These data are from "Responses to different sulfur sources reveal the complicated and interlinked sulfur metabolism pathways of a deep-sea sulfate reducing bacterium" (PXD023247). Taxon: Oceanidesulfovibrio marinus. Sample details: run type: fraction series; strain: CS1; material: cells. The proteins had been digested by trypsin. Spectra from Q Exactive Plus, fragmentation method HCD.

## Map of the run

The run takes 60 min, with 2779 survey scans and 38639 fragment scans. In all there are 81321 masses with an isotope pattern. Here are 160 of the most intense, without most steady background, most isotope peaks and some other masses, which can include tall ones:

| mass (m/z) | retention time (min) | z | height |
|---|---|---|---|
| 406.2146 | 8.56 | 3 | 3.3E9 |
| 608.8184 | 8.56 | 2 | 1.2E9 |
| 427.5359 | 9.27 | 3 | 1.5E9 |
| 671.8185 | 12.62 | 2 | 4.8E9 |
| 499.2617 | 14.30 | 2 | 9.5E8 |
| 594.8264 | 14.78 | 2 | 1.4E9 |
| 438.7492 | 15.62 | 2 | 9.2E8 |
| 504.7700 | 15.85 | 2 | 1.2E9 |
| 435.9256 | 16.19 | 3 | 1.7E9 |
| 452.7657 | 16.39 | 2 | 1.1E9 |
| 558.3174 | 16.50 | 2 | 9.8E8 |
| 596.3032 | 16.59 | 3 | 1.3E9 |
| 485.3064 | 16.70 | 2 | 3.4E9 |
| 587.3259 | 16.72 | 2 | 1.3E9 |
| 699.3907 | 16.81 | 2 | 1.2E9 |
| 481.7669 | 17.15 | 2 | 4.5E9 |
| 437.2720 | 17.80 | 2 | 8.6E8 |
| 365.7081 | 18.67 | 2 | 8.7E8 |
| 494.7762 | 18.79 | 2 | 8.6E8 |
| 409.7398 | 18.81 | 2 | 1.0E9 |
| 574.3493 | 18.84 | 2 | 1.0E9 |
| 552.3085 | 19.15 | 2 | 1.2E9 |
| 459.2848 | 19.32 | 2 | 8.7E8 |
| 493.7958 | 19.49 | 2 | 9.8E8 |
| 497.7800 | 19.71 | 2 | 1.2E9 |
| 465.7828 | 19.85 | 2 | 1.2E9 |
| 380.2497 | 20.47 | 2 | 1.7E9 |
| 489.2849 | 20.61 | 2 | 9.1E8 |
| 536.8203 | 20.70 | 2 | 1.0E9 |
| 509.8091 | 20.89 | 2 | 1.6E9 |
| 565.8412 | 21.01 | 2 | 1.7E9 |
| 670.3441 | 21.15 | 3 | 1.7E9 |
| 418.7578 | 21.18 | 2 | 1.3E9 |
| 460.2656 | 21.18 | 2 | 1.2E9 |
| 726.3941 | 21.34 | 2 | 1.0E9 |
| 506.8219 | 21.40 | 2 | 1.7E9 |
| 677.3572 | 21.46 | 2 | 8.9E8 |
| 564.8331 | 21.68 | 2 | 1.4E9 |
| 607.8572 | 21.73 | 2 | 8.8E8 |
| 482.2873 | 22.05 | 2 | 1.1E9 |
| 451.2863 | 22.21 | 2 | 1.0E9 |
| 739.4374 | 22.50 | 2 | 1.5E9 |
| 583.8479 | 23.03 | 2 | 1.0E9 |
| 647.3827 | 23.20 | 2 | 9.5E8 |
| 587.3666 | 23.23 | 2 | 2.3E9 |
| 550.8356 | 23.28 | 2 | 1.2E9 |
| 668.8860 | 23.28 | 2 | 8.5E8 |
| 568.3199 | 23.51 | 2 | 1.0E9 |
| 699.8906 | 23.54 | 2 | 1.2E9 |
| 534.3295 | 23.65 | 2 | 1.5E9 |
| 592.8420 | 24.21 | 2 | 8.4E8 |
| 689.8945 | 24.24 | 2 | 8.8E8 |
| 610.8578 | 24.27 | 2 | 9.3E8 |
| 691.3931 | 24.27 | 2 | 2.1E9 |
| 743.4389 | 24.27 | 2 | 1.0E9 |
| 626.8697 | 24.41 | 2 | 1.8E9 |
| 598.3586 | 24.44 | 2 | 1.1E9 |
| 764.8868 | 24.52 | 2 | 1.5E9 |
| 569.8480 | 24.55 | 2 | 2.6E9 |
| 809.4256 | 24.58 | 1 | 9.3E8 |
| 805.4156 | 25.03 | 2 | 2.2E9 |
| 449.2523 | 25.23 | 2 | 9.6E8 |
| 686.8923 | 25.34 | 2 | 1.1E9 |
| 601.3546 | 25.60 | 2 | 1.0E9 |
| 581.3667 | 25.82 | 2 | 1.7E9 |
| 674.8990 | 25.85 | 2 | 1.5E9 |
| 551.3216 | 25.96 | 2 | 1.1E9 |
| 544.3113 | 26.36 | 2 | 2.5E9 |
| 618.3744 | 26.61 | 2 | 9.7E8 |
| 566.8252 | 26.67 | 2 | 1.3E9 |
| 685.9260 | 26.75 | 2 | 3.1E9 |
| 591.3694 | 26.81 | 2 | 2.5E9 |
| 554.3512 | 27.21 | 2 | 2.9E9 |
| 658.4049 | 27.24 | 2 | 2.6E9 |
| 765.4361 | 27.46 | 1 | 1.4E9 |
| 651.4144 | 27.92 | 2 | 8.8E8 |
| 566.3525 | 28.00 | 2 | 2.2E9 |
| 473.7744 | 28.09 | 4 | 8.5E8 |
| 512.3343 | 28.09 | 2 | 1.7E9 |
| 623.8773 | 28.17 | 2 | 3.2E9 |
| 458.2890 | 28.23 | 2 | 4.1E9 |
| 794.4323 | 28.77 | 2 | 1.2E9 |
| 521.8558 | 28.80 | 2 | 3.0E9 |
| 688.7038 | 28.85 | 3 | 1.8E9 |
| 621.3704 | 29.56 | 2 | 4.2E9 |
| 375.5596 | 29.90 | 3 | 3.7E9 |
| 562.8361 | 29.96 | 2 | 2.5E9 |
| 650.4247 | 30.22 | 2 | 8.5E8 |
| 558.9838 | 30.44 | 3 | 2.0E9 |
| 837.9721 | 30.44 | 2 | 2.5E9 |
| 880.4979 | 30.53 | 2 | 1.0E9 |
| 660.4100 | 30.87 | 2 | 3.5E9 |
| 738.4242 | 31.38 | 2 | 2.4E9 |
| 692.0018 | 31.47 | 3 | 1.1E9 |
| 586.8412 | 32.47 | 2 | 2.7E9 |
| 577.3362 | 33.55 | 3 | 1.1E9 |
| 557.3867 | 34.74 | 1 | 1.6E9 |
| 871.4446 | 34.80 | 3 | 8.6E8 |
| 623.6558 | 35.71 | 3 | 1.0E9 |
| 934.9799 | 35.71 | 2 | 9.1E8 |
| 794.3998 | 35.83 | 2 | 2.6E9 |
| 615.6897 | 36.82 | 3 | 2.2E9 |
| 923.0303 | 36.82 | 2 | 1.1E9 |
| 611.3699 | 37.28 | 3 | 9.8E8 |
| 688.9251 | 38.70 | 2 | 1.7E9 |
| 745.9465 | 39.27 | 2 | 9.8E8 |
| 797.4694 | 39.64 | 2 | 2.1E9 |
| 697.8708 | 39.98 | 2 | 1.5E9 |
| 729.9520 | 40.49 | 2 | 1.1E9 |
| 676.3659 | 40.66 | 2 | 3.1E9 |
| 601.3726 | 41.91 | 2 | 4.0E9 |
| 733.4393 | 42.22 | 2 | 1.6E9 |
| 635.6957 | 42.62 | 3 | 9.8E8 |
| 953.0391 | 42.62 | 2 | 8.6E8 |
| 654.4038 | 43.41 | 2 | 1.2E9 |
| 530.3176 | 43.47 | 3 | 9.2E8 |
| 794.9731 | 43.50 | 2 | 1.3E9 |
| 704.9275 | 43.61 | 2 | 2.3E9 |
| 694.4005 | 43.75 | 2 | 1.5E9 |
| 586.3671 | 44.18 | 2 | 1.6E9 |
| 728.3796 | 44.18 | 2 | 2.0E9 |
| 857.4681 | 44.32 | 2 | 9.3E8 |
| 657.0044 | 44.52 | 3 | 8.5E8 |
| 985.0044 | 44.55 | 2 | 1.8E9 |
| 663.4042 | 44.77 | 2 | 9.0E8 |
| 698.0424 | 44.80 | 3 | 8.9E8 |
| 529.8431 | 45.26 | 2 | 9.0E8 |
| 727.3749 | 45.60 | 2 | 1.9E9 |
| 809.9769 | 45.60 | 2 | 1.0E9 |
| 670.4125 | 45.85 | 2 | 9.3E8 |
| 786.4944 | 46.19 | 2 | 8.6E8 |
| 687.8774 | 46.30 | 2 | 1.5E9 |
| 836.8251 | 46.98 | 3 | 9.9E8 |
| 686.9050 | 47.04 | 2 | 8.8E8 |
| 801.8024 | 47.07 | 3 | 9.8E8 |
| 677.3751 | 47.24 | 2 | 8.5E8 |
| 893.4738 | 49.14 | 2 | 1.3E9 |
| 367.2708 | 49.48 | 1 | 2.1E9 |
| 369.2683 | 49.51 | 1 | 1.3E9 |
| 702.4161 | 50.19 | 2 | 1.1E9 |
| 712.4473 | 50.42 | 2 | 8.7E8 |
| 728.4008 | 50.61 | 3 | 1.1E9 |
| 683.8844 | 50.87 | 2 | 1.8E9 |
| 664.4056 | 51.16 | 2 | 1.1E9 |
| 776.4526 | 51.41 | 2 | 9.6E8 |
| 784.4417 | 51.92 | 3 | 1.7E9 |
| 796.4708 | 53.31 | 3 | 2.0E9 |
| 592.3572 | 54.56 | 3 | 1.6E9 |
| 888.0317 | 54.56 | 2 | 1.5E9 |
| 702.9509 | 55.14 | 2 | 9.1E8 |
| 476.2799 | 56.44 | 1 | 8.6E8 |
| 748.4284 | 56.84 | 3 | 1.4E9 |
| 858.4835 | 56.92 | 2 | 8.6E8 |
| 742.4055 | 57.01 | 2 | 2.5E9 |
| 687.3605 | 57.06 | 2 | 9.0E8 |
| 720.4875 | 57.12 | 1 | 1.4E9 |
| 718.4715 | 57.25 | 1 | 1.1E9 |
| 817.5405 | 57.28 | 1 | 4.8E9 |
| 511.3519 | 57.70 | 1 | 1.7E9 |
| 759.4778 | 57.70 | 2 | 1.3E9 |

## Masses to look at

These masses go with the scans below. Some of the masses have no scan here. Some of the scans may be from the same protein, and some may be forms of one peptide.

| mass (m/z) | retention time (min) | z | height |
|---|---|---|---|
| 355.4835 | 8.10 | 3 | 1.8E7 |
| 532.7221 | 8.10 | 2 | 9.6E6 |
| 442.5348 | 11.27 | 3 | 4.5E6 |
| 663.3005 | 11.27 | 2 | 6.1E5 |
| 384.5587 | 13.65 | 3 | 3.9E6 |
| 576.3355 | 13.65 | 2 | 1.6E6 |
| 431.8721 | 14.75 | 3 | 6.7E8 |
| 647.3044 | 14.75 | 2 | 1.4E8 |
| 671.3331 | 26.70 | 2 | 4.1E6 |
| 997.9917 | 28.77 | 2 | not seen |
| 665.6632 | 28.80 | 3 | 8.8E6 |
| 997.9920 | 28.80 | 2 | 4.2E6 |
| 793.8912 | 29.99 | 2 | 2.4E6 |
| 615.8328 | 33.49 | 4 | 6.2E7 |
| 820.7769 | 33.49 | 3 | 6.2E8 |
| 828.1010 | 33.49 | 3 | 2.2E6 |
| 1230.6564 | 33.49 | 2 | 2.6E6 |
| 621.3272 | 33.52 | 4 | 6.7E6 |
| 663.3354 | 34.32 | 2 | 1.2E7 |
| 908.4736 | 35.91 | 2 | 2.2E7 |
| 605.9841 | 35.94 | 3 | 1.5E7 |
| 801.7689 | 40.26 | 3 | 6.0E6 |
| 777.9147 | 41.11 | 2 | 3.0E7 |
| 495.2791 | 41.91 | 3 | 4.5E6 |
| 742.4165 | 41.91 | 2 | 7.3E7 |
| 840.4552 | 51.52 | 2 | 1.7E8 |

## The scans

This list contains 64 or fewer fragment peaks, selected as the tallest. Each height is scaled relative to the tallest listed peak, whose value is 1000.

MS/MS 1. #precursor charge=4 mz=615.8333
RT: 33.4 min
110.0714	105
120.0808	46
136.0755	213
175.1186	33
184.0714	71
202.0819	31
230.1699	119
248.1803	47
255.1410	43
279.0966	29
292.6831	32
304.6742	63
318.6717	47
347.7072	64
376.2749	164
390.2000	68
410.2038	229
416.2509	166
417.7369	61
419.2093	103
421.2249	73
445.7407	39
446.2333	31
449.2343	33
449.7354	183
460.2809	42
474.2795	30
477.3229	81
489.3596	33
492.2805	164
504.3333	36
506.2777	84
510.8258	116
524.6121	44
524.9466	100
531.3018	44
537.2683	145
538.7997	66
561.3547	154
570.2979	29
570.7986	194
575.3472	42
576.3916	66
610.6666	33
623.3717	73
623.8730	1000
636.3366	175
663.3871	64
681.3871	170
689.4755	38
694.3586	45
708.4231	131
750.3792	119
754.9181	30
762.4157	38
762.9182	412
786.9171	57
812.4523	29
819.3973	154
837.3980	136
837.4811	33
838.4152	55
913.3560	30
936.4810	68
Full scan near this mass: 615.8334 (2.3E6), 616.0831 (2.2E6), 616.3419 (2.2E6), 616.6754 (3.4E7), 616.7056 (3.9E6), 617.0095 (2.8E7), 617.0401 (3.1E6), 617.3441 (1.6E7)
Fragment ions: 376.2749 = y1, 477.3229 = y2, 663.3871 = y4, 510.8258 = y5++, 575.3472 = y6++, 623.8730 = y7++, 416.2509 = y7+++, 681.3871 = y8++, 762.9182 = y9++, 812.4523 = y10++, 390.2000 = b1, 537.2683 = b2, 636.3366 = b3, 750.3792 = b4, 936.4810 = b6, 819.3973 = b5-H2O, 184.0714 = int NS-H2O, 202.0819 = int NS, 279.0966 = int YD, 120.0808 = imm. F, 136.0755 = imm. Y, 230.1699 = tag ion
Top hit: (+229.16)-C(+57.02)FVNSVYDPEK(+229.16)GETK(+229.16) 99%

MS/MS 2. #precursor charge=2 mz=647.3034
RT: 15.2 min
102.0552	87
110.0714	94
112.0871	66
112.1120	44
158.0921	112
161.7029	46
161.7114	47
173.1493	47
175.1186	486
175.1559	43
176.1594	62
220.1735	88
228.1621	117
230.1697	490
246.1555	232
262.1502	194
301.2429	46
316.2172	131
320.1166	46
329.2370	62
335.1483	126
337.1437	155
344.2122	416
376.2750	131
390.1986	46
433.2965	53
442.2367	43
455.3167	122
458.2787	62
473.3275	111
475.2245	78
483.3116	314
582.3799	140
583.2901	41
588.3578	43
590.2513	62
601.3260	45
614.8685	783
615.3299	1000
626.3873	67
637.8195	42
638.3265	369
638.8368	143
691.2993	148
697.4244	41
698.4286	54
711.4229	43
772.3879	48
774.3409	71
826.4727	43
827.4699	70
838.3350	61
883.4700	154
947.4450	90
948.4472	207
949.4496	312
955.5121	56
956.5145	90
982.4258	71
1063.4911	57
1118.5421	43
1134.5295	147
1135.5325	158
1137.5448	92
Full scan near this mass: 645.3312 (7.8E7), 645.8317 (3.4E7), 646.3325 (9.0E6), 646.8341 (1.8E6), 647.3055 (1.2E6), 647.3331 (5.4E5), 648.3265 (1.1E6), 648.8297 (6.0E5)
Fragment ions: 175.1186 = y1, 390.1986 = b1, 982.4258 = b5, 158.0921 = y1-NH3, 102.0552 = imm. E, 110.0714 = imm. H, 112.0871 = imm. R-NH3, 230.1697 = tag ion
Top hit: (+229.16)-C(+57.02)WENYHR 90%

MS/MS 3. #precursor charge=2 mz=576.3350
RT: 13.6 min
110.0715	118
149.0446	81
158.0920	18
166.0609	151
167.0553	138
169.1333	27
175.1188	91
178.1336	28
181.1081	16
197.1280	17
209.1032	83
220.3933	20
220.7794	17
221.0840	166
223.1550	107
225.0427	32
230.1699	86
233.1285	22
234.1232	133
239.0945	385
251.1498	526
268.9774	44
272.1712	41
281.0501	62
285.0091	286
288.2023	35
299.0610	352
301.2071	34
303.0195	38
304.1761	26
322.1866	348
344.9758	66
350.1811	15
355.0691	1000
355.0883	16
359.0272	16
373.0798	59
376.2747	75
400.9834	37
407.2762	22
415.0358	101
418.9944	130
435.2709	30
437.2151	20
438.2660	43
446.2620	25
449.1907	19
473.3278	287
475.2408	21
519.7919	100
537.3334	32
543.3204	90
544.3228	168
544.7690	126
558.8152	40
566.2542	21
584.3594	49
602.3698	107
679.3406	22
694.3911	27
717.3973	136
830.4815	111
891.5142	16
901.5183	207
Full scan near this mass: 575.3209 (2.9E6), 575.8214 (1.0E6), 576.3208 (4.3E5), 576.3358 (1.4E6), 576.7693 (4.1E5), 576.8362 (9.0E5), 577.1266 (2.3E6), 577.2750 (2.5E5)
Fragment ions: 376.2747 = y1, 473.3278 = y2, 602.3698 = y3, 717.3973 = y4, 830.4815 = y5, 901.5183 = y6, 519.7919 = y7++, 251.1498 = b2, 322.1866 = b3, 435.2709 = b4, 679.3406 = b6, 584.3594 = y3-H2O, 304.1761 = b3-H2O, 223.1550 = a2, 407.2762 = a4, 437.2151 = int HAID, 110.0715 = imm. H, 230.1699 = tag ion
Top hit: LHAIDEPK(+229.16) 99%

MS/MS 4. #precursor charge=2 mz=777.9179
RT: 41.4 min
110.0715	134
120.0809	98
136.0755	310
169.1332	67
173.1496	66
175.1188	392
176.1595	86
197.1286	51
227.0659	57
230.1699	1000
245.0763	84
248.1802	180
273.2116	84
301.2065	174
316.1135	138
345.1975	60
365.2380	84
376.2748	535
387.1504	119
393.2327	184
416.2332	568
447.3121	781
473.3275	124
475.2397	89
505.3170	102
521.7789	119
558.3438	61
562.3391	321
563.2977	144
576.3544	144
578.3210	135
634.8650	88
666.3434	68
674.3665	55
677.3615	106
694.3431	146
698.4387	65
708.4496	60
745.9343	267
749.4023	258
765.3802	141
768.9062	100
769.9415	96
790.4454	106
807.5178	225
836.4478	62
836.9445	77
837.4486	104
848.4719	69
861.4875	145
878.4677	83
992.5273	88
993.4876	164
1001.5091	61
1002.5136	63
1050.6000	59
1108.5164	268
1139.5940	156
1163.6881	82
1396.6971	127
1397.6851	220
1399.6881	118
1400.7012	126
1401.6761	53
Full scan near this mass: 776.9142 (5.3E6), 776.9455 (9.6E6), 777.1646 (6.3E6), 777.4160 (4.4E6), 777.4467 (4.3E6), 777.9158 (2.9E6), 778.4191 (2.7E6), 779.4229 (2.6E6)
Fragment ions: 376.2748 = y1, 447.3121 = y2, 562.3391 = y3, 677.3615 = y4, 790.4454 = y5, 861.4875 = y6, 992.5273 = y7, 1139.5940 = y8, 301.2065 = b1, 416.2332 = b2, 563.2977 = b3, 694.3431 = b4, 765.3802 = b5, 878.4677 = b6, 993.4876 = b7, 1108.5164 = b8, 273.2116 = a1, 666.3434 = a4, 768.9062 = parent-H2O++, 120.0809 = imm. F, 230.1699 = tag ion
Top hit: (+229.16)-ADFMALDDAK(+229.16) 99%
Another precursor seems to contribute: (+229.16)-YLQDVHGLLLR [z=2] - 175.1188 = y1, 708.4496 = y6, 749.4023 = b4, 807.5178 = y7, 848.4719 = b5, 1050.6000 = y9, 1163.6881 = y10

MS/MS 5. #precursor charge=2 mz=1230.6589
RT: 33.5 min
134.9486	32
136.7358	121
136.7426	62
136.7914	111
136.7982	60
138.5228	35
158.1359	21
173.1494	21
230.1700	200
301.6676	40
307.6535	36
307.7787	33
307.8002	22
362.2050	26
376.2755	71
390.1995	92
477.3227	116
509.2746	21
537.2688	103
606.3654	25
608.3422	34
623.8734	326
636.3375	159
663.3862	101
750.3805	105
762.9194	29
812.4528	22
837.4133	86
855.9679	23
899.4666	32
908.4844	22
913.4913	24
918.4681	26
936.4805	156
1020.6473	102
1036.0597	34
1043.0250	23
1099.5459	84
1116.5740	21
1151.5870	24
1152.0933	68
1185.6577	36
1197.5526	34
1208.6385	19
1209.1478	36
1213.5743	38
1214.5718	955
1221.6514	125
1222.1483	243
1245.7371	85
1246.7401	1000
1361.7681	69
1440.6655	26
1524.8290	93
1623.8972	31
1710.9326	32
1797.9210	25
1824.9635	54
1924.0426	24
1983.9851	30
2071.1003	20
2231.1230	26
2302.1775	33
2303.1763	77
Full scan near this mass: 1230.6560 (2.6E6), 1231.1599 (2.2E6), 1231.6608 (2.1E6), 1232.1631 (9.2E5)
The same neutral mass as scan 1, in a different charge state and at about the same time. Recurring here: scan 1's b4, b6, y1, y2, y4, y7++, y9++ and y10++.
Fragment ions: 376.2755 = y1, 477.3227 = y2, 606.3654 = y3, 663.3862 = y4, 1020.6473 = y5, 1246.7401 = y7, 623.8734 = y7++, 1361.7681 = y8, 1524.8290 = y9, 762.9194 = y9++, 1623.8972 = y10, 812.4528 = y10++, 1710.9326 = y11, 855.9679 = y11++, 1824.9635 = y12, 1924.0426 = y13, 2071.1003 = y14, 1036.0597 = y14++, 390.1995 = b1, 537.2688 = b2, 636.3375 = b3, 750.3805 = b4, 837.4133 = b5, 936.4805 = b6, 1099.5459 = b7, 1214.5718 = b8, 1440.6655 = b10, 1797.9210 = b11, 899.4666 = b11++, 1983.9851 = b13, 1043.0250 = b14++, 918.4681 = b6-H2O, 1197.5526 = b8-NH3, 362.2050 = a1, 509.2746 = a2, 608.3422 = a3, 908.4844 = a6, 1221.6514 = parent-H2O++, 1222.1483 = parent-NH3++, 230.1700 = tag ion
Top hit: (+229.16)-C(+57.02)FVNSVYDPEK(+229.16)GETK(+229.16) 99%

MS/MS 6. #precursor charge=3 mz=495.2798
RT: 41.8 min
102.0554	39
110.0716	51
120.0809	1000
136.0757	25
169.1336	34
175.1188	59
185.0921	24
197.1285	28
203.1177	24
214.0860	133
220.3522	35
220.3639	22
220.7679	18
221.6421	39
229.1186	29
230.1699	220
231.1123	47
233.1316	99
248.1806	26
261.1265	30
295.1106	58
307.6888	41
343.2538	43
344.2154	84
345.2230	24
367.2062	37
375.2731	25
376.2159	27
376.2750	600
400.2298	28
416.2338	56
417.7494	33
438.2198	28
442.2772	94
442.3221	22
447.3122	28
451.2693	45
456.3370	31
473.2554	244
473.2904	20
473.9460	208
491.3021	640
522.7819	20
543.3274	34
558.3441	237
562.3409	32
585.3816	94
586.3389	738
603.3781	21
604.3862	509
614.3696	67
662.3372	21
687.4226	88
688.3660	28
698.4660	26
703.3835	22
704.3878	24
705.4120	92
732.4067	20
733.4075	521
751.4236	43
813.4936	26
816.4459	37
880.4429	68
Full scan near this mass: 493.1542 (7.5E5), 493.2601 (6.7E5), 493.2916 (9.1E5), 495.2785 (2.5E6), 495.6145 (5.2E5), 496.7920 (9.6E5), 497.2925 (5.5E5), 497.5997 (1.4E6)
Fragment ions: 376.2750 = y1, 491.3021 = y2, 604.3862 = y3, 751.4236 = y4, 376.2159 = y4++, 416.2338 = b2, 473.2554 = b3, 586.3389 = b4, 733.4075 = b5, 880.4429 = b6, 473.2904 = y2-H2O, 687.4226 = y4-CH4SO, 344.2154 = y4-CH4SO++, 367.2062 = y4-H2O++, 816.4459 = b6-CH4SO, 558.3441 = a4, 705.4120 = a5, 473.9460 = parent-CH4SO+++, 229.1186 = int LD, 233.1316 = int M(+15.99)L-CO, 261.1265 = int M(+15.99)L, 295.1106 = int FM(+15.99), 102.0554 = imm. E, 120.0809 = imm. F, 230.1699 = tag ion
Top hit: (+229.16)-GEGLFM(+15.99)LDK(+229.16) 99%

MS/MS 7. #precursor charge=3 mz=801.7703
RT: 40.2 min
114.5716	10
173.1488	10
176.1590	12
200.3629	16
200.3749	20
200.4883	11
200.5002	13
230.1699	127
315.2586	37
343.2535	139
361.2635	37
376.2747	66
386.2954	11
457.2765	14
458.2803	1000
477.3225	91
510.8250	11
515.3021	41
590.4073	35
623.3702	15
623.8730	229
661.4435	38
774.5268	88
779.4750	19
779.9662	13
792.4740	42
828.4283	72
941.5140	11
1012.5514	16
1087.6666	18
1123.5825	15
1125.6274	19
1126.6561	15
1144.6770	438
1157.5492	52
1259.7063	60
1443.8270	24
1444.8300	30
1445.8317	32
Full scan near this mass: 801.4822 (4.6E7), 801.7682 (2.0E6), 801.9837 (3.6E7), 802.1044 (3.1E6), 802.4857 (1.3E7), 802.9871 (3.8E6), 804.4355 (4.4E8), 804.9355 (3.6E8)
Relative to scan 5, this peptide measures about 57.01 Da lighter. Shared peaks include scan 5's y1, y2 and y7++. Shifted by that mass: scan 5's b8 to 1157.5492.
Fragment ions: 376.2747 = y1, 477.3225 = y2, 510.8250 = y5++, 623.8730 = y7++, 1157.5492 = b8, 230.1699 = tag ion
Top hit: (+229.16)-CFVNSVYDPEK(+229.16)GETK(+229.16) 65% or anything else 35%

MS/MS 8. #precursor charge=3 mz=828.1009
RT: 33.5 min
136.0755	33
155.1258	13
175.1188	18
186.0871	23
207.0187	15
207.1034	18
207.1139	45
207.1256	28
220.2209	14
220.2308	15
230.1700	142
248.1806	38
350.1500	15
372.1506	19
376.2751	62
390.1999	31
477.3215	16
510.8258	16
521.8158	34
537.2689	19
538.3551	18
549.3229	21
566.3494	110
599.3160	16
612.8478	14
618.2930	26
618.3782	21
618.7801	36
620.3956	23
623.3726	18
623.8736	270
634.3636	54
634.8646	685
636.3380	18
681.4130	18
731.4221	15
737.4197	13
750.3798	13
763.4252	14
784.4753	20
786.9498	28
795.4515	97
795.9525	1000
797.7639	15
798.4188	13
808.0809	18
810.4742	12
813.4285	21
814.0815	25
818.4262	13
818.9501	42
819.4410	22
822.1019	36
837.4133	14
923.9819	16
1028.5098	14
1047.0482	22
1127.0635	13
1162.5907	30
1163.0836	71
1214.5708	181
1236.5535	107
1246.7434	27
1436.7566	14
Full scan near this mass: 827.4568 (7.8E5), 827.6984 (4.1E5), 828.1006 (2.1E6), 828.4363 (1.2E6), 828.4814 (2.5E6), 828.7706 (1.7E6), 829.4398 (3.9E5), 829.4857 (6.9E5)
Against scan 1, this peptide measures about 21.98 Da heavier. Shared peaks include that scan's b1, b2, b3, b4, y1, y2, y5++ and y7++.
Fragment ions: 376.2751 = y1, 477.3215 = y2, 510.8258 = y5++, 1246.7434 = y7, 623.8736 = y7++, 923.9819 = y12++, 1047.0482 = y14++, 390.1999 = b1, 537.2689 = b2, 636.3380 = b3, 750.3798 = b4, 837.4133 = b5, 1236.5535 = b8, 822.1019 = parent-H2O+++, 136.0755 = imm. Y, 230.1700 = tag ion
Top hit: (+229.16)-C(+57.02)FVNSVYDPEK(+229.16)GETK(+229.16) and a sodium ion in place of a proton (+21.982 Da), position not fixed by the fragments 90%

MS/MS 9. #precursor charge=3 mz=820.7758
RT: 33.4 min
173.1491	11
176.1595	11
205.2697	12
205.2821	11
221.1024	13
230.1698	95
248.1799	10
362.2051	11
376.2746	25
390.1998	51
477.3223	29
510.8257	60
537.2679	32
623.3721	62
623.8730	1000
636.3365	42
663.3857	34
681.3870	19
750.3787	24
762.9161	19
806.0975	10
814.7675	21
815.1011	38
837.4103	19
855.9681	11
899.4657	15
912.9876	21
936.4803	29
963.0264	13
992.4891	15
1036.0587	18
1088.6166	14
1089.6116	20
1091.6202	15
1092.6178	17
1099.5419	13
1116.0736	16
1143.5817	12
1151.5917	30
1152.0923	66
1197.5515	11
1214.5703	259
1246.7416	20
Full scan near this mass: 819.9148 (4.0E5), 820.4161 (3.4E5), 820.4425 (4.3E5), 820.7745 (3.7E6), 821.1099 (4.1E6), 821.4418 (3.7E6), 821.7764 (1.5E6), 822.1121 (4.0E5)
The same neutral mass as scan 1, at another charge and at about the same time. The peaks in common include that scan's b6, y1, y2, y4, y5++, y7++, y8++ and y9++.
Fragment ions: 376.2746 = y1, 477.3223 = y2, 663.3857 = y4, 510.8257 = y5++, 1246.7416 = y7, 623.8730 = y7++, 681.3870 = y8++, 762.9161 = y9++, 855.9681 = y11++, 912.9876 = y12++, 1036.0587 = y14++, 390.1998 = b1, 537.2679 = b2, 636.3365 = b3, 750.3787 = b4, 837.4103 = b5, 936.4803 = b6, 1099.5419 = b7, 1214.5703 = b8, 899.4657 = b11++, 992.4891 = b13++, 1197.5515 = b8-NH3, 362.2051 = a1, 814.7675 = parent-H2O+++, 815.1011 = parent-NH3+++, 230.1698 = tag ion
Top hit: (+229.16)-C(+57.02)FVNSVYDPEK(+229.16)GETK(+229.16) 99%

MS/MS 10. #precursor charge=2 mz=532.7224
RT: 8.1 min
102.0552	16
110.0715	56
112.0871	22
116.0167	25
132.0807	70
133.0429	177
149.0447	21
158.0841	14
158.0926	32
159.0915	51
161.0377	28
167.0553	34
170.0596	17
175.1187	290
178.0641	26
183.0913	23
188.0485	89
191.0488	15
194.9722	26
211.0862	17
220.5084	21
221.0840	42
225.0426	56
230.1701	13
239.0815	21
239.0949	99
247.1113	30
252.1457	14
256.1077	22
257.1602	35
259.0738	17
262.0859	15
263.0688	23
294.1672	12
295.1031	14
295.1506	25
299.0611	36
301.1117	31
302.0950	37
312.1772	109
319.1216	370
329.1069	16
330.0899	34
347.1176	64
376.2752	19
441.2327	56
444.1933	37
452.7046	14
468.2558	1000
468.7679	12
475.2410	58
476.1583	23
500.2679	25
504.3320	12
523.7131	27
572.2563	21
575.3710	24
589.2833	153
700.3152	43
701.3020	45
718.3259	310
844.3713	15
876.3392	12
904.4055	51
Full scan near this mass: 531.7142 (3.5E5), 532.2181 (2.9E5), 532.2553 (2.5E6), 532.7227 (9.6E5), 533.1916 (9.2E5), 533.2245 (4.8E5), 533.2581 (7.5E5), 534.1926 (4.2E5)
Fragment ions: 175.1187 = y1, 312.1772 = y2, 475.2410 = y3, 589.2833 = y4, 718.3259 = y5, 904.4055 = y6, 452.7046 = y6++, 347.1176 = b2, 476.1583 = b3, 158.0926 = y1-NH3, 294.1672 = y2-H2O, 572.2563 = y4-NH3, 700.3152 = y5-H2O, 701.3020 = y5-NH3, 444.1933 = y6-NH3++, 329.1069 = b2-H2O, 133.0429 = a1, 319.1216 = a2, 523.7131 = parent-H2O++, 102.0552 = imm. E, 110.0715 = imm. H, 112.0871 = imm. R-NH3, 159.0915 = imm. W
Top hit: C(+57.02)WENYHR 99%

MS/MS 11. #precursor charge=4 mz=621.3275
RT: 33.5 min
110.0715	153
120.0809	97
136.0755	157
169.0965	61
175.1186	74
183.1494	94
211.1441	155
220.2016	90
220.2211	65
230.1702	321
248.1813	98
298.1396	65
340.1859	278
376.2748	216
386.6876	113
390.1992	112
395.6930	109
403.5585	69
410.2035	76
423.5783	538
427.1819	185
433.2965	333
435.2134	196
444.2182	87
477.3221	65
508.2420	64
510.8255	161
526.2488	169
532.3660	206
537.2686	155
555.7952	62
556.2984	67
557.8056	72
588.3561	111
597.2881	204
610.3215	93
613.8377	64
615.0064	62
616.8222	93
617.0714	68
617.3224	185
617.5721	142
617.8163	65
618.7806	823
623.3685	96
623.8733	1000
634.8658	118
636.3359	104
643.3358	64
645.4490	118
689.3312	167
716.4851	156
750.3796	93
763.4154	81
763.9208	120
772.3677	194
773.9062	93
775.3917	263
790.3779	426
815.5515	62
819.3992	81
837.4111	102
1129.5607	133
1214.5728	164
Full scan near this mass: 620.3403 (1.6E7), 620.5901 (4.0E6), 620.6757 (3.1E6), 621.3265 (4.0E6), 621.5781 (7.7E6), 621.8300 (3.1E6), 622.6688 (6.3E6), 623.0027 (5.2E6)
Same neutral mass and time as scan 8, whose b2, b3, b4, b5, y2, y5++ and y7++ are here too. So this is probably the same peptide, although on its own this scan gives no match.
Fragment ions: no assignments
Top hit: none found

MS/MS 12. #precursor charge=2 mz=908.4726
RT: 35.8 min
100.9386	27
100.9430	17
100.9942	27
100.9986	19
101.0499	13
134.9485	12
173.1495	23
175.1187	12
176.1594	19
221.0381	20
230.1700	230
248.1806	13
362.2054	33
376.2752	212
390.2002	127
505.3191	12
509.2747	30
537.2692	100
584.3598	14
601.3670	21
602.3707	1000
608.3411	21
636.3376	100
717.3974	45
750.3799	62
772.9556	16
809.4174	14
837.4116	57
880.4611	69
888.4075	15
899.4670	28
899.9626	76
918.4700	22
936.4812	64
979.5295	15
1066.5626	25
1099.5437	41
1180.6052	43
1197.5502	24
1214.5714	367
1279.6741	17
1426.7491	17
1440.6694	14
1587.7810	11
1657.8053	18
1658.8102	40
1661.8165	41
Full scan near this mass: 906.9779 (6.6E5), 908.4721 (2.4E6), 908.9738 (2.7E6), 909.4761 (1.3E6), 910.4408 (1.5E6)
Against scan 5, the neutral mass is about 644.37 Da lighter. The peaks in common include scan 5's b3, b4, b5, b6, b7, b8, b10 and y1. Moved by the same mass: scan 5's y7 to 602.3707 (y3 here), y8 to 717.3974 (y4 here), y9 to 880.4611 (y5 here), y10 to 979.5295 (y6 here), y11 to 1066.5626 (y7 here).
Fragment ions: 376.2752 = y1, 505.3191 = y2, 602.3707 = y3, 717.3974 = y4, 880.4611 = y5, 979.5295 = y6, 1066.5626 = y7, 1180.6052 = y8, 1279.6741 = y9, 1426.7491 = y10, 390.2002 = b1, 537.2692 = b2, 636.3376 = b3, 750.3799 = b4, 837.4116 = b5, 936.4812 = b6, 1099.5437 = b7, 1214.5714 = b8, 1440.6694 = b10, 584.3598 = y3-H2O, 918.4700 = b6-H2O, 1197.5502 = b8-NH3, 362.2054 = a1, 509.2747 = a2, 608.3411 = a3, 809.4174 = a5, 899.4670 = parent-H2O++, 899.9626 = parent-NH3++, 230.1700 = tag ion
Top hit: (+229.16)-C(+57.02)FVNSVYDPEK(+229.16) 99%

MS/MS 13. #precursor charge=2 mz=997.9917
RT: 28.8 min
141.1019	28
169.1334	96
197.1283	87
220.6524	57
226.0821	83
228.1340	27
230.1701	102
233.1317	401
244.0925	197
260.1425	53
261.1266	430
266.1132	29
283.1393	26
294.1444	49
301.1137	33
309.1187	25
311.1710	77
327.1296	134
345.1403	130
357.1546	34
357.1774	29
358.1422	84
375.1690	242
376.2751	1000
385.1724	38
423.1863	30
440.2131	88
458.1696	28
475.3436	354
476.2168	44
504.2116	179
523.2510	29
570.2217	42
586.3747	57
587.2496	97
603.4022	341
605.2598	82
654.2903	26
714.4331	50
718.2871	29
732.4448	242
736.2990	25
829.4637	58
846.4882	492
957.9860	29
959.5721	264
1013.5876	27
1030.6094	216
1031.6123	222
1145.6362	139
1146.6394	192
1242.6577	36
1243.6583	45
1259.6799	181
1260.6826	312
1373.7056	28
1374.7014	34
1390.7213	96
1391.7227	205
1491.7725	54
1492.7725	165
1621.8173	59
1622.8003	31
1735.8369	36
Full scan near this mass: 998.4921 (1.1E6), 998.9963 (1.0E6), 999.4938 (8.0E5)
Fragment ions: 376.2751 = y1, 475.3436 = y2, 603.4022 = y3, 732.4448 = y4, 846.4882 = y5, 959.5721 = y6, 1030.6094 = y7, 1145.6362 = y8, 1259.6799 = y9, 1390.7213 = y10, 1491.7725 = y11, 261.1266 = b2, 375.1690 = b3, 504.2116 = b4, 605.2598 = b5, 736.2990 = b6, 586.3747 = y3-NH3, 714.4331 = y4-H2O, 829.4637 = y5-NH3, 1013.5876 = y7-NH3, 1242.6577 = y9-NH3, 197.1283 = b2-CH4SO, 311.1710 = b3-CH4SO, 357.1546 = b3-H2O, 358.1422 = b3-NH3, 440.2131 = b4-CH4SO, 587.2496 = b5-H2O, 718.2871 = b6-H2O, 233.1317 = a2, 476.2168 = a4, 226.0821 = int NE-H2O, 228.1340 = int LN, 244.0925 = int NE, 301.1137 = int NDA, 327.1296 = int NET-H2O, 345.1403 = int NET, 357.1774 = int LNE, 230.1701 = tag ion, 1031.6123 = y7 M+1, 1146.6394 = y8 M+1, 1243.6583 = y9-NH3 M+1
Top hit: M(+15.99)LNETMNDALNEQVK(+229.16) 99%

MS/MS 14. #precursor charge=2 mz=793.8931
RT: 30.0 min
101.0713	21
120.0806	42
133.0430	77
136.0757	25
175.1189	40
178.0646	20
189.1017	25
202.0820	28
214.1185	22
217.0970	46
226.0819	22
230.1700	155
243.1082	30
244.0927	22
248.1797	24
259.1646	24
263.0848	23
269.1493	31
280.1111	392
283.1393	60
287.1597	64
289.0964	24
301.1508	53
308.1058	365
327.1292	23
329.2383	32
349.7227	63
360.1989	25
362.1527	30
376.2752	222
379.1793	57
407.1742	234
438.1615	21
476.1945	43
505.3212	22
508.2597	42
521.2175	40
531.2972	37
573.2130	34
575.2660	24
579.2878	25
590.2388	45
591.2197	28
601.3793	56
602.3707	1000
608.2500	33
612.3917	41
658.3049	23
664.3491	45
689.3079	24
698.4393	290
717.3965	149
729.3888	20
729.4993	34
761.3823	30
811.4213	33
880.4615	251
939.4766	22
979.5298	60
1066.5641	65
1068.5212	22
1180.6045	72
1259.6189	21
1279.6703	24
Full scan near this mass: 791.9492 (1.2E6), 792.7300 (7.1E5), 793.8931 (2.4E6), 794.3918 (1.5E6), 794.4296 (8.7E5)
Relative to scan 12, this peptide measures about 229.16 Da lighter. Recurring here: scan 12's y2, y3, y4, y5, y6, y7, y8 and y9. Shifted by that mass: scan 12's b2 to 308.1058, b3 to 407.1742, b4 to 521.2175, b5 to 608.2500.
Fragment ions: 376.2752 = y1, 505.3212 = y2, 602.3707 = y3, 717.3965 = y4, 880.4615 = y5, 979.5298 = y6, 1066.5641 = y7, 1180.6045 = y8, 1279.6703 = y9, 308.1058 = b2, 407.1742 = b3, 521.2175 = b4, 608.2500 = b5, 590.2388 = b5-H2O, 591.2197 = b5-NH3, 689.3079 = b6-H2O, 133.0430 = a1, 280.1111 = a2, 379.1793 = a3, 202.0820 = int NS, 214.1185 = int VN, 283.1393 = int VNS-H2O, 301.1508 = int VNS, 120.0806 = imm. F, 136.0757 = imm. Y, 230.1700 = tag ion
Top hit: C(+57.02)FVNSVYDPEK(+229.16) 99%

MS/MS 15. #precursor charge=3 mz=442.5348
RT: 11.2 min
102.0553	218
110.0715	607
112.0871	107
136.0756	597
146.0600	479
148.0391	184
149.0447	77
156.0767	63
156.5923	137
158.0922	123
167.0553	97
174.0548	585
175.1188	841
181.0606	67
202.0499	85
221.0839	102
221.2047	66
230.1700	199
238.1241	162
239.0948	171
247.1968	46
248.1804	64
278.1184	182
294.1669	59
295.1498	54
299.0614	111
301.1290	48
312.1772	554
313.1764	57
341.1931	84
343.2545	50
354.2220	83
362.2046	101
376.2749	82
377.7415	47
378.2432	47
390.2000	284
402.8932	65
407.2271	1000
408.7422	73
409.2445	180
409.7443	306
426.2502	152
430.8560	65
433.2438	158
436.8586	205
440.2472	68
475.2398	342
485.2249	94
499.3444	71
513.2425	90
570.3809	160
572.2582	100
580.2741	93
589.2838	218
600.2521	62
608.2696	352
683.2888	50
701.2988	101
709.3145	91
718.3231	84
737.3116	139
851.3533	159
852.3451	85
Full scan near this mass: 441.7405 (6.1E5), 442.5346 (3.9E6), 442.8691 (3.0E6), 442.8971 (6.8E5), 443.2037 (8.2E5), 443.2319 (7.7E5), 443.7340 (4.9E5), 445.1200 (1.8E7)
Against scan 10, this peptide measures about 261.15 Da heavier. Recurring here: scan 10's y1, y2, y3, y4 and y5. Shifted by that mass: that scan's b2 to 608.2696, b3 to 737.3116.
Fragment ions: 175.1188 = y1, 312.1772 = y2, 156.5923 = y2++, 475.2398 = y3, 238.1241 = y3++, 589.2838 = y4, 718.3231 = y5, 390.2000 = b1, 608.2696 = b2, 737.3116 = b3, 851.3533 = b4, 158.0922 = y1-NH3, 294.1669 = y2-H2O, 572.2582 = y4-NH3, 701.2988 = y5-NH3, 362.2046 = a1, 580.2741 = a2, 709.3145 = a3, 436.8586 = parent-NH3+++, 301.1290 = int YH, 102.0553 = imm. E, 110.0715 = imm. H, 112.0871 = imm. R-NH3, 136.0756 = imm. Y, 230.1700 = tag ion
Top hit: (+229.16)-C(+57.02)W(+31.99)ENYHR 90%

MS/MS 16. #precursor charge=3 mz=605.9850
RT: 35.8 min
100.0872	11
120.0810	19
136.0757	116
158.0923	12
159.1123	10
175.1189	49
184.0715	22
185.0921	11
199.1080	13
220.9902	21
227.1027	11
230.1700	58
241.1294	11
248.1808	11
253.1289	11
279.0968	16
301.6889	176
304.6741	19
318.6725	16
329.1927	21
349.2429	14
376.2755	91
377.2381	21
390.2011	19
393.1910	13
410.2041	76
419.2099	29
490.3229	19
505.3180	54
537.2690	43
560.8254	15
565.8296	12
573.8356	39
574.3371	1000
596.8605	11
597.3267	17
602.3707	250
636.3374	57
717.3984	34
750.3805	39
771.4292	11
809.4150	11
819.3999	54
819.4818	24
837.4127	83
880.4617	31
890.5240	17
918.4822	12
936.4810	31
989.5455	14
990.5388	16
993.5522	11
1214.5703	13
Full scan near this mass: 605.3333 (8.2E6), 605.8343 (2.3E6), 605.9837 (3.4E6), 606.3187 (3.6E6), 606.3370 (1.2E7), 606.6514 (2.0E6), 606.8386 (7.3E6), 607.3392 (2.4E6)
Same neutral mass as scan 12, in a different charge state and at about the same time. The peaks in common include that scan's b5, b6, b8, y1, y2, y3, y4 and y5.
Fragment ions: 376.2755 = y1, 505.3180 = y2, 602.3707 = y3, 301.6889 = y3++, 717.3984 = y4, 880.4617 = y5, 390.2011 = b1, 537.2690 = b2, 636.3374 = b3, 750.3805 = b4, 837.4127 = b5, 936.4810 = b6, 1214.5703 = b8, 819.3999 = b5-H2O, 809.4150 = a5, 120.0810 = imm. F, 136.0757 = imm. Y, 230.1700 = tag ion
Top hit: (+229.16)-C(+57.02)FVNSVYDPEK(+229.16) 99%

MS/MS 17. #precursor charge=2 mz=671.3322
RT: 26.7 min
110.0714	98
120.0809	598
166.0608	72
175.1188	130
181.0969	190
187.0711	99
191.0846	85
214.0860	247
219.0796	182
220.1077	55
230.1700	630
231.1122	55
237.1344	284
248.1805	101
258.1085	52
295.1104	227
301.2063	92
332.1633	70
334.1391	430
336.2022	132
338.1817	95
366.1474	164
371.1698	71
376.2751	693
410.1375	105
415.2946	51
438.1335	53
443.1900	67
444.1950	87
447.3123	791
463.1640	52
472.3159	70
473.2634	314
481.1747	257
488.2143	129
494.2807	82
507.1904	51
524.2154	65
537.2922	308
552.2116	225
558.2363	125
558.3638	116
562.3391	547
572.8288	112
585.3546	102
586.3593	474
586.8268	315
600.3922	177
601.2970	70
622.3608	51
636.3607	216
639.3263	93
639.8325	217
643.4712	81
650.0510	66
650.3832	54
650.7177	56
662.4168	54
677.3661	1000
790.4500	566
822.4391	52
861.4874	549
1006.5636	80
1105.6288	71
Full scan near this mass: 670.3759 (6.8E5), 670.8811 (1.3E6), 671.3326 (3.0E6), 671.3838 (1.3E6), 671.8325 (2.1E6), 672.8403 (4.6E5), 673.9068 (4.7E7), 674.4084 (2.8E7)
Relative to scan 4, the neutral mass is about 213.17 Da lighter. Recurring here: scan 4's y1, y2, y3, y4, y5 and y6. Moved by the same mass: that scan's b4 to 481.1747, b5 to 552.2116.
Fragment ions: 376.2751 = y1, 447.3123 = y2, 562.3391 = y3, 677.3661 = y4, 790.4500 = y5, 861.4874 = y6, 187.0711 = b2, 334.1391 = b3, 481.1747 = b4, 552.2116 = b5, 463.1640 = b4-H2O, 488.2143 = b5-CH4SO, 601.2970 = b6-CH4SO, 524.2154 = a5, 191.0846 = int M(+15.99)A-CO, 219.0796 = int M(+15.99)A, 295.1104 = int FM(+15.99), 332.1633 = int M(+15.99)AL, 366.1474 = int FM(+15.99)A, 410.1375 = int DFM(+15.99), 120.0809 = imm. F, 230.1700 = tag ion
Top hit: ADFM(+15.99)ALDDAK(+229.16) 99%

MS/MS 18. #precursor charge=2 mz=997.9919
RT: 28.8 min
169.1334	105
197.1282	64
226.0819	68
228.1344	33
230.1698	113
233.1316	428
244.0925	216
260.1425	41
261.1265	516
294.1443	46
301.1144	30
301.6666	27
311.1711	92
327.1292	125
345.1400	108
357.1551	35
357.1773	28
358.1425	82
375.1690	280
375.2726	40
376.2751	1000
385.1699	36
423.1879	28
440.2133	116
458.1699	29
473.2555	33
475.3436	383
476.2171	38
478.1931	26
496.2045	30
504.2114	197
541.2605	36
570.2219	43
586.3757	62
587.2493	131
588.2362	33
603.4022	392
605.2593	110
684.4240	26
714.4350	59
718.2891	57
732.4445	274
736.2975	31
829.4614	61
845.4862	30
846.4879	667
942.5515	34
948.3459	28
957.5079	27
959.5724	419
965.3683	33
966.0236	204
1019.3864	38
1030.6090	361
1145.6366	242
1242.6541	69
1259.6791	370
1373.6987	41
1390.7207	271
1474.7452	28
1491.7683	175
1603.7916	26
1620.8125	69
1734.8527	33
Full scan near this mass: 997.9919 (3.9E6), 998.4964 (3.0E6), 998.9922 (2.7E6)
The same precursor as scan 13 and at about the same time. Recurring here: that scan's y4, y5, y6, y7, y8, y9, y10 and y11.
Fragment ions: 376.2751 = y1, 475.3436 = y2, 603.4022 = y3, 732.4445 = y4, 846.4879 = y5, 959.5724 = y6, 1030.6090 = y7, 1145.6366 = y8, 1259.6791 = y9, 1390.7207 = y10, 1491.7683 = y11, 1620.8125 = y12, 1734.8527 = y13, 261.1265 = b2, 375.1690 = b3, 504.2114 = b4, 605.2593 = b5, 736.2975 = b6, 965.3683 = b8, 586.3757 = y3-NH3, 714.4350 = y4-H2O, 829.4614 = y5-NH3, 942.5515 = y6-NH3, 1242.6541 = y9-NH3, 1373.6987 = y10-NH3, 1474.7452 = y11-NH3, 1603.7916 = y12-NH3, 197.1282 = b2-CH4SO, 311.1711 = b3-CH4SO, 357.1551 = b3-H2O, 358.1425 = b3-NH3, 440.2133 = b4-CH4SO, 541.2605 = b5-CH4SO, 587.2493 = b5-H2O, 588.2362 = b5-NH3, 718.2891 = b6-H2O, 948.3459 = b8-NH3, 1019.3864 = b9-NH3, 233.1316 = a2, 476.2171 = a4, 226.0819 = int NE-H2O, 228.1344 = int LN, 244.0925 = int NE, 301.1144 = int NDA, 327.1292 = int NET-H2O, 345.1400 = int NET, 357.1773 = int LNE, 230.1698 = tag ion
Top hit: M(+15.99)LNETMNDALNEQVK(+229.16) 99%

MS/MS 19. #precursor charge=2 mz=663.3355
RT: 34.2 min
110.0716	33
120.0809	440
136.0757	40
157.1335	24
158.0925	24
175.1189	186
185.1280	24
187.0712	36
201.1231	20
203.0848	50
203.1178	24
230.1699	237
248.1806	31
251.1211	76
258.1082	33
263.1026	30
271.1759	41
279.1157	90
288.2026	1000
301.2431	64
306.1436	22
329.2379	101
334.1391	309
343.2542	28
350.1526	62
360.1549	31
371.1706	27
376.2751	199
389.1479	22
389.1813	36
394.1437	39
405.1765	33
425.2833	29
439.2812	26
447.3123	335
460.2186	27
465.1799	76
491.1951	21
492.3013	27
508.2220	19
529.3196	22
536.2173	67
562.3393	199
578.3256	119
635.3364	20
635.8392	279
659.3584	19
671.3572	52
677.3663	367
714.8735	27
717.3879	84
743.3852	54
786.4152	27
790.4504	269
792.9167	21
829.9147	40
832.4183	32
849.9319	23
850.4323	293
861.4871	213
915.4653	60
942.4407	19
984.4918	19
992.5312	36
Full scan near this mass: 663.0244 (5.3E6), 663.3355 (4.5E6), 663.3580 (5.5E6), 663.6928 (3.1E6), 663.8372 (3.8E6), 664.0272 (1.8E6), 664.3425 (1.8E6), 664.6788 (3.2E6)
Compared with scan 4, this peptide measures about 229.16 Da lighter. The peaks in common include that scan's y1, y2, y3, y4, y5, y6 and y7. Moved by the same mass: that scan's b2 to 187.0712, b3 to 334.1391, b4 to 465.1799, b5 to 536.2173.
Fragment ions: 376.2751 = y1, 447.3123 = y2, 562.3393 = y3, 677.3663 = y4, 790.4504 = y5, 861.4871 = y6, 992.5312 = y7, 187.0712 = b2, 334.1391 = b3, 465.1799 = b4, 536.2173 = b5, 659.3584 = y4-H2O, 306.1436 = a3, 508.2220 = a5, 157.1335 = int AL-CO, 185.1280 = int AL, 203.0848 = int MA, 251.1211 = int FM-CO, 263.1026 = int DF, 279.1157 = int FM, 350.1526 = int FMA, 394.1437 = int DFM, 120.0809 = imm. F, 230.1699 = tag ion
Top hit: ADFMALDDAK(+229.16) 99%

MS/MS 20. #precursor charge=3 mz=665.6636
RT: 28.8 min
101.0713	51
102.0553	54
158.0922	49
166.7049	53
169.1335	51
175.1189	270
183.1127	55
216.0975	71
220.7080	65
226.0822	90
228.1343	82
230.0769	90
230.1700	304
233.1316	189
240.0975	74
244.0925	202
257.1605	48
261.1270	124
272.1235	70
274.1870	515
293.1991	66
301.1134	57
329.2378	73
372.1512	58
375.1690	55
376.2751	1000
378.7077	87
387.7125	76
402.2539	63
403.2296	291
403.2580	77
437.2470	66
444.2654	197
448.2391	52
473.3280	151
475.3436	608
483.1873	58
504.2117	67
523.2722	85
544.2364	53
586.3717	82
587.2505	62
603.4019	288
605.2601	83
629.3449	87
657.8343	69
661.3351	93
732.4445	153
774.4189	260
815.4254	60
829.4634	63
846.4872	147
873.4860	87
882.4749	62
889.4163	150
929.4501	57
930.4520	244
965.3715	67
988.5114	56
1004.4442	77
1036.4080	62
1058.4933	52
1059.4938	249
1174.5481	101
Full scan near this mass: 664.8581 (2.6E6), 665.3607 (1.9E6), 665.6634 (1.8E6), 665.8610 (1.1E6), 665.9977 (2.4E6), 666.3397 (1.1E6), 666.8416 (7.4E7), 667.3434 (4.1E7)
Same neutral mass as scan 13, in a different charge state and at about the same time. Recurring here: that scan's b3, b4, b5, y1, y2, y3, y4 and y5.
Fragment ions: 376.2751 = y1, 475.3436 = y2, 603.4019 = y3, 732.4445 = y4, 846.4872 = y5, 261.1270 = b2, 375.1690 = b3, 504.2117 = b4, 605.2601 = b5, 965.3715 = b8, 1036.4080 = b9, 586.3717 = y3-NH3, 829.4634 = y5-NH3, 587.2505 = b5-H2O, 233.1316 = a2, 301.1134 = int NDA, 372.1512 = int NEQ, 101.0713 = imm. Q, 102.0553 = imm. E, 230.1700 = tag ion
Top hit: M(+15.99)LNETMNDALNEQVK(+229.16) 99%

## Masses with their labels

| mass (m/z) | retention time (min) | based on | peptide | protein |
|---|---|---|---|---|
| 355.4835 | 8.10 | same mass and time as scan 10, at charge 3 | C(+57.02)WENYHR | Adenylyl-sulfate reductase subunit alpha (A0A6P1ZPA3) |
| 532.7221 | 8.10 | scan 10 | C(+57.02)WENYHR | Adenylyl-sulfate reductase subunit alpha (A0A6P1ZPA3) |
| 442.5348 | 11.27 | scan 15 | (+229.16)-C(+57.02)W(+31.99)ENYHR | Adenylyl-sulfate reductase subunit alpha (A0A6P1ZPA3) |
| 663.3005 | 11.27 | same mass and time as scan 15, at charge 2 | (+229.16)-C(+57.02)W(+31.99)ENYHR | Adenylyl-sulfate reductase subunit alpha (A0A6P1ZPA3) |
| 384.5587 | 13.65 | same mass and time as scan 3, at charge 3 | LHAIDEPK(+229.16) | Ferritin (A0A6P1ZDQ8) |
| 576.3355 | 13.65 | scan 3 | LHAIDEPK(+229.16) | Ferritin (A0A6P1ZDQ8) |
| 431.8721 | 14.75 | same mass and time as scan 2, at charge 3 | (+229.16)-C(+57.02)WENYHR | Adenylyl-sulfate reductase subunit alpha (A0A6P1ZPA3) |
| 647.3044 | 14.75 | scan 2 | (+229.16)-C(+57.02)WENYHR | Adenylyl-sulfate reductase subunit alpha (A0A6P1ZPA3) |
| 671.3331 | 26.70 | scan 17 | ADFM(+15.99)ALDDAK(+229.16) | Adenylyl-sulfate reductase subunit alpha (A0A6P1ZPA3) |
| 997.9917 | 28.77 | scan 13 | M(+15.99)LNETMNDALNEQVK(+229.16) | Ferritin (A0A6P1ZDQ8) |
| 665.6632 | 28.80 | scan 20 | M(+15.99)LNETMNDALNEQVK(+229.16) | Ferritin (A0A6P1ZDQ8) |
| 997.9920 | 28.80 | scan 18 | M(+15.99)LNETMNDALNEQVK(+229.16) | Ferritin (A0A6P1ZDQ8) |
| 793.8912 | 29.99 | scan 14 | C(+57.02)FVNSVYDPEK(+229.16) | Adenylyl-sulfate reductase subunit alpha (A0A6P1ZPA3) |
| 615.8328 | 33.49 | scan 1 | (+229.16)-C(+57.02)FVNSVYDPEK(+229.16)GETK(+229.16) | Adenylyl-sulfate reductase subunit alpha (A0A6P1ZPA3) |
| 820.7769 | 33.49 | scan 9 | (+229.16)-C(+57.02)FVNSVYDPEK(+229.16)GETK(+229.16) | Adenylyl-sulfate reductase subunit alpha (A0A6P1ZPA3) |
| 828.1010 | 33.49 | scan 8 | (+229.16)-C(+57.02)FVNSVYDPEK(+229.16)GETK(+229.16) + a sodium ion in place of a proton (+21.982 Da) (site open) | Adenylyl-sulfate reductase subunit alpha (A0A6P1ZPA3) |
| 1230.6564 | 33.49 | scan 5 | (+229.16)-C(+57.02)FVNSVYDPEK(+229.16)GETK(+229.16) | Adenylyl-sulfate reductase subunit alpha (A0A6P1ZPA3) |
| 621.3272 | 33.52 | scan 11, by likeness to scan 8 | (+229.16)-C(+57.02)FVNSVYDPEK(+229.16)GETK(+229.16) with a sodium ion in place of a proton (+21.982 Da); the site is not settled | Adenylyl-sulfate reductase subunit alpha (A0A6P1ZPA3) |
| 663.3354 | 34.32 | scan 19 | ADFMALDDAK(+229.16) | Adenylyl-sulfate reductase subunit alpha (A0A6P1ZPA3) |
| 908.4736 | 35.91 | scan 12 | (+229.16)-C(+57.02)FVNSVYDPEK(+229.16) | Adenylyl-sulfate reductase subunit alpha (A0A6P1ZPA3) |
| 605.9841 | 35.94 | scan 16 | (+229.16)-C(+57.02)FVNSVYDPEK(+229.16) | Adenylyl-sulfate reductase subunit alpha (A0A6P1ZPA3) |
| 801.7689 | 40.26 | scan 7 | (+229.16)-CFVNSVYDPEK(+229.16)GETK(+229.16) (uncertain) | Adenylyl-sulfate reductase subunit alpha (A0A6P1ZPA3), if the peptide is right |
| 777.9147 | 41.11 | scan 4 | (+229.16)-ADFMALDDAK(+229.16) | Adenylyl-sulfate reductase subunit alpha (A0A6P1ZPA3) |
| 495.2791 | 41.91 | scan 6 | (+229.16)-GEGLFM(+15.99)LDK(+229.16) | Ferritin (A0A6P1ZDQ8) |
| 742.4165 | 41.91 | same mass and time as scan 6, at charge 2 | (+229.16)-GEGLFM(+15.99)LDK(+229.16) | Ferritin (A0A6P1ZDQ8) |
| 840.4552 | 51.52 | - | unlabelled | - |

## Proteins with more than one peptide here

- Scans 1, 2, 4, 5, 8, 9, 10, 12, 14, 15, 16, 17 and 19: 4 peptides of Adenylyl-sulfate reductase subunit alpha (DQK91_00230, A0A6P1ZPA3). These scans cover residues 594-600, 626-635 and 638-652 of its 664 residues. Scan 7 may belong here too.
- Scans 3, 6, 13, 18 and 20: 3 peptides of Ferritin (DQK91_21465, A0A6P1ZDQ8). These scans cover residues 1-15, 70-77 and 148-156 of its 168 residues.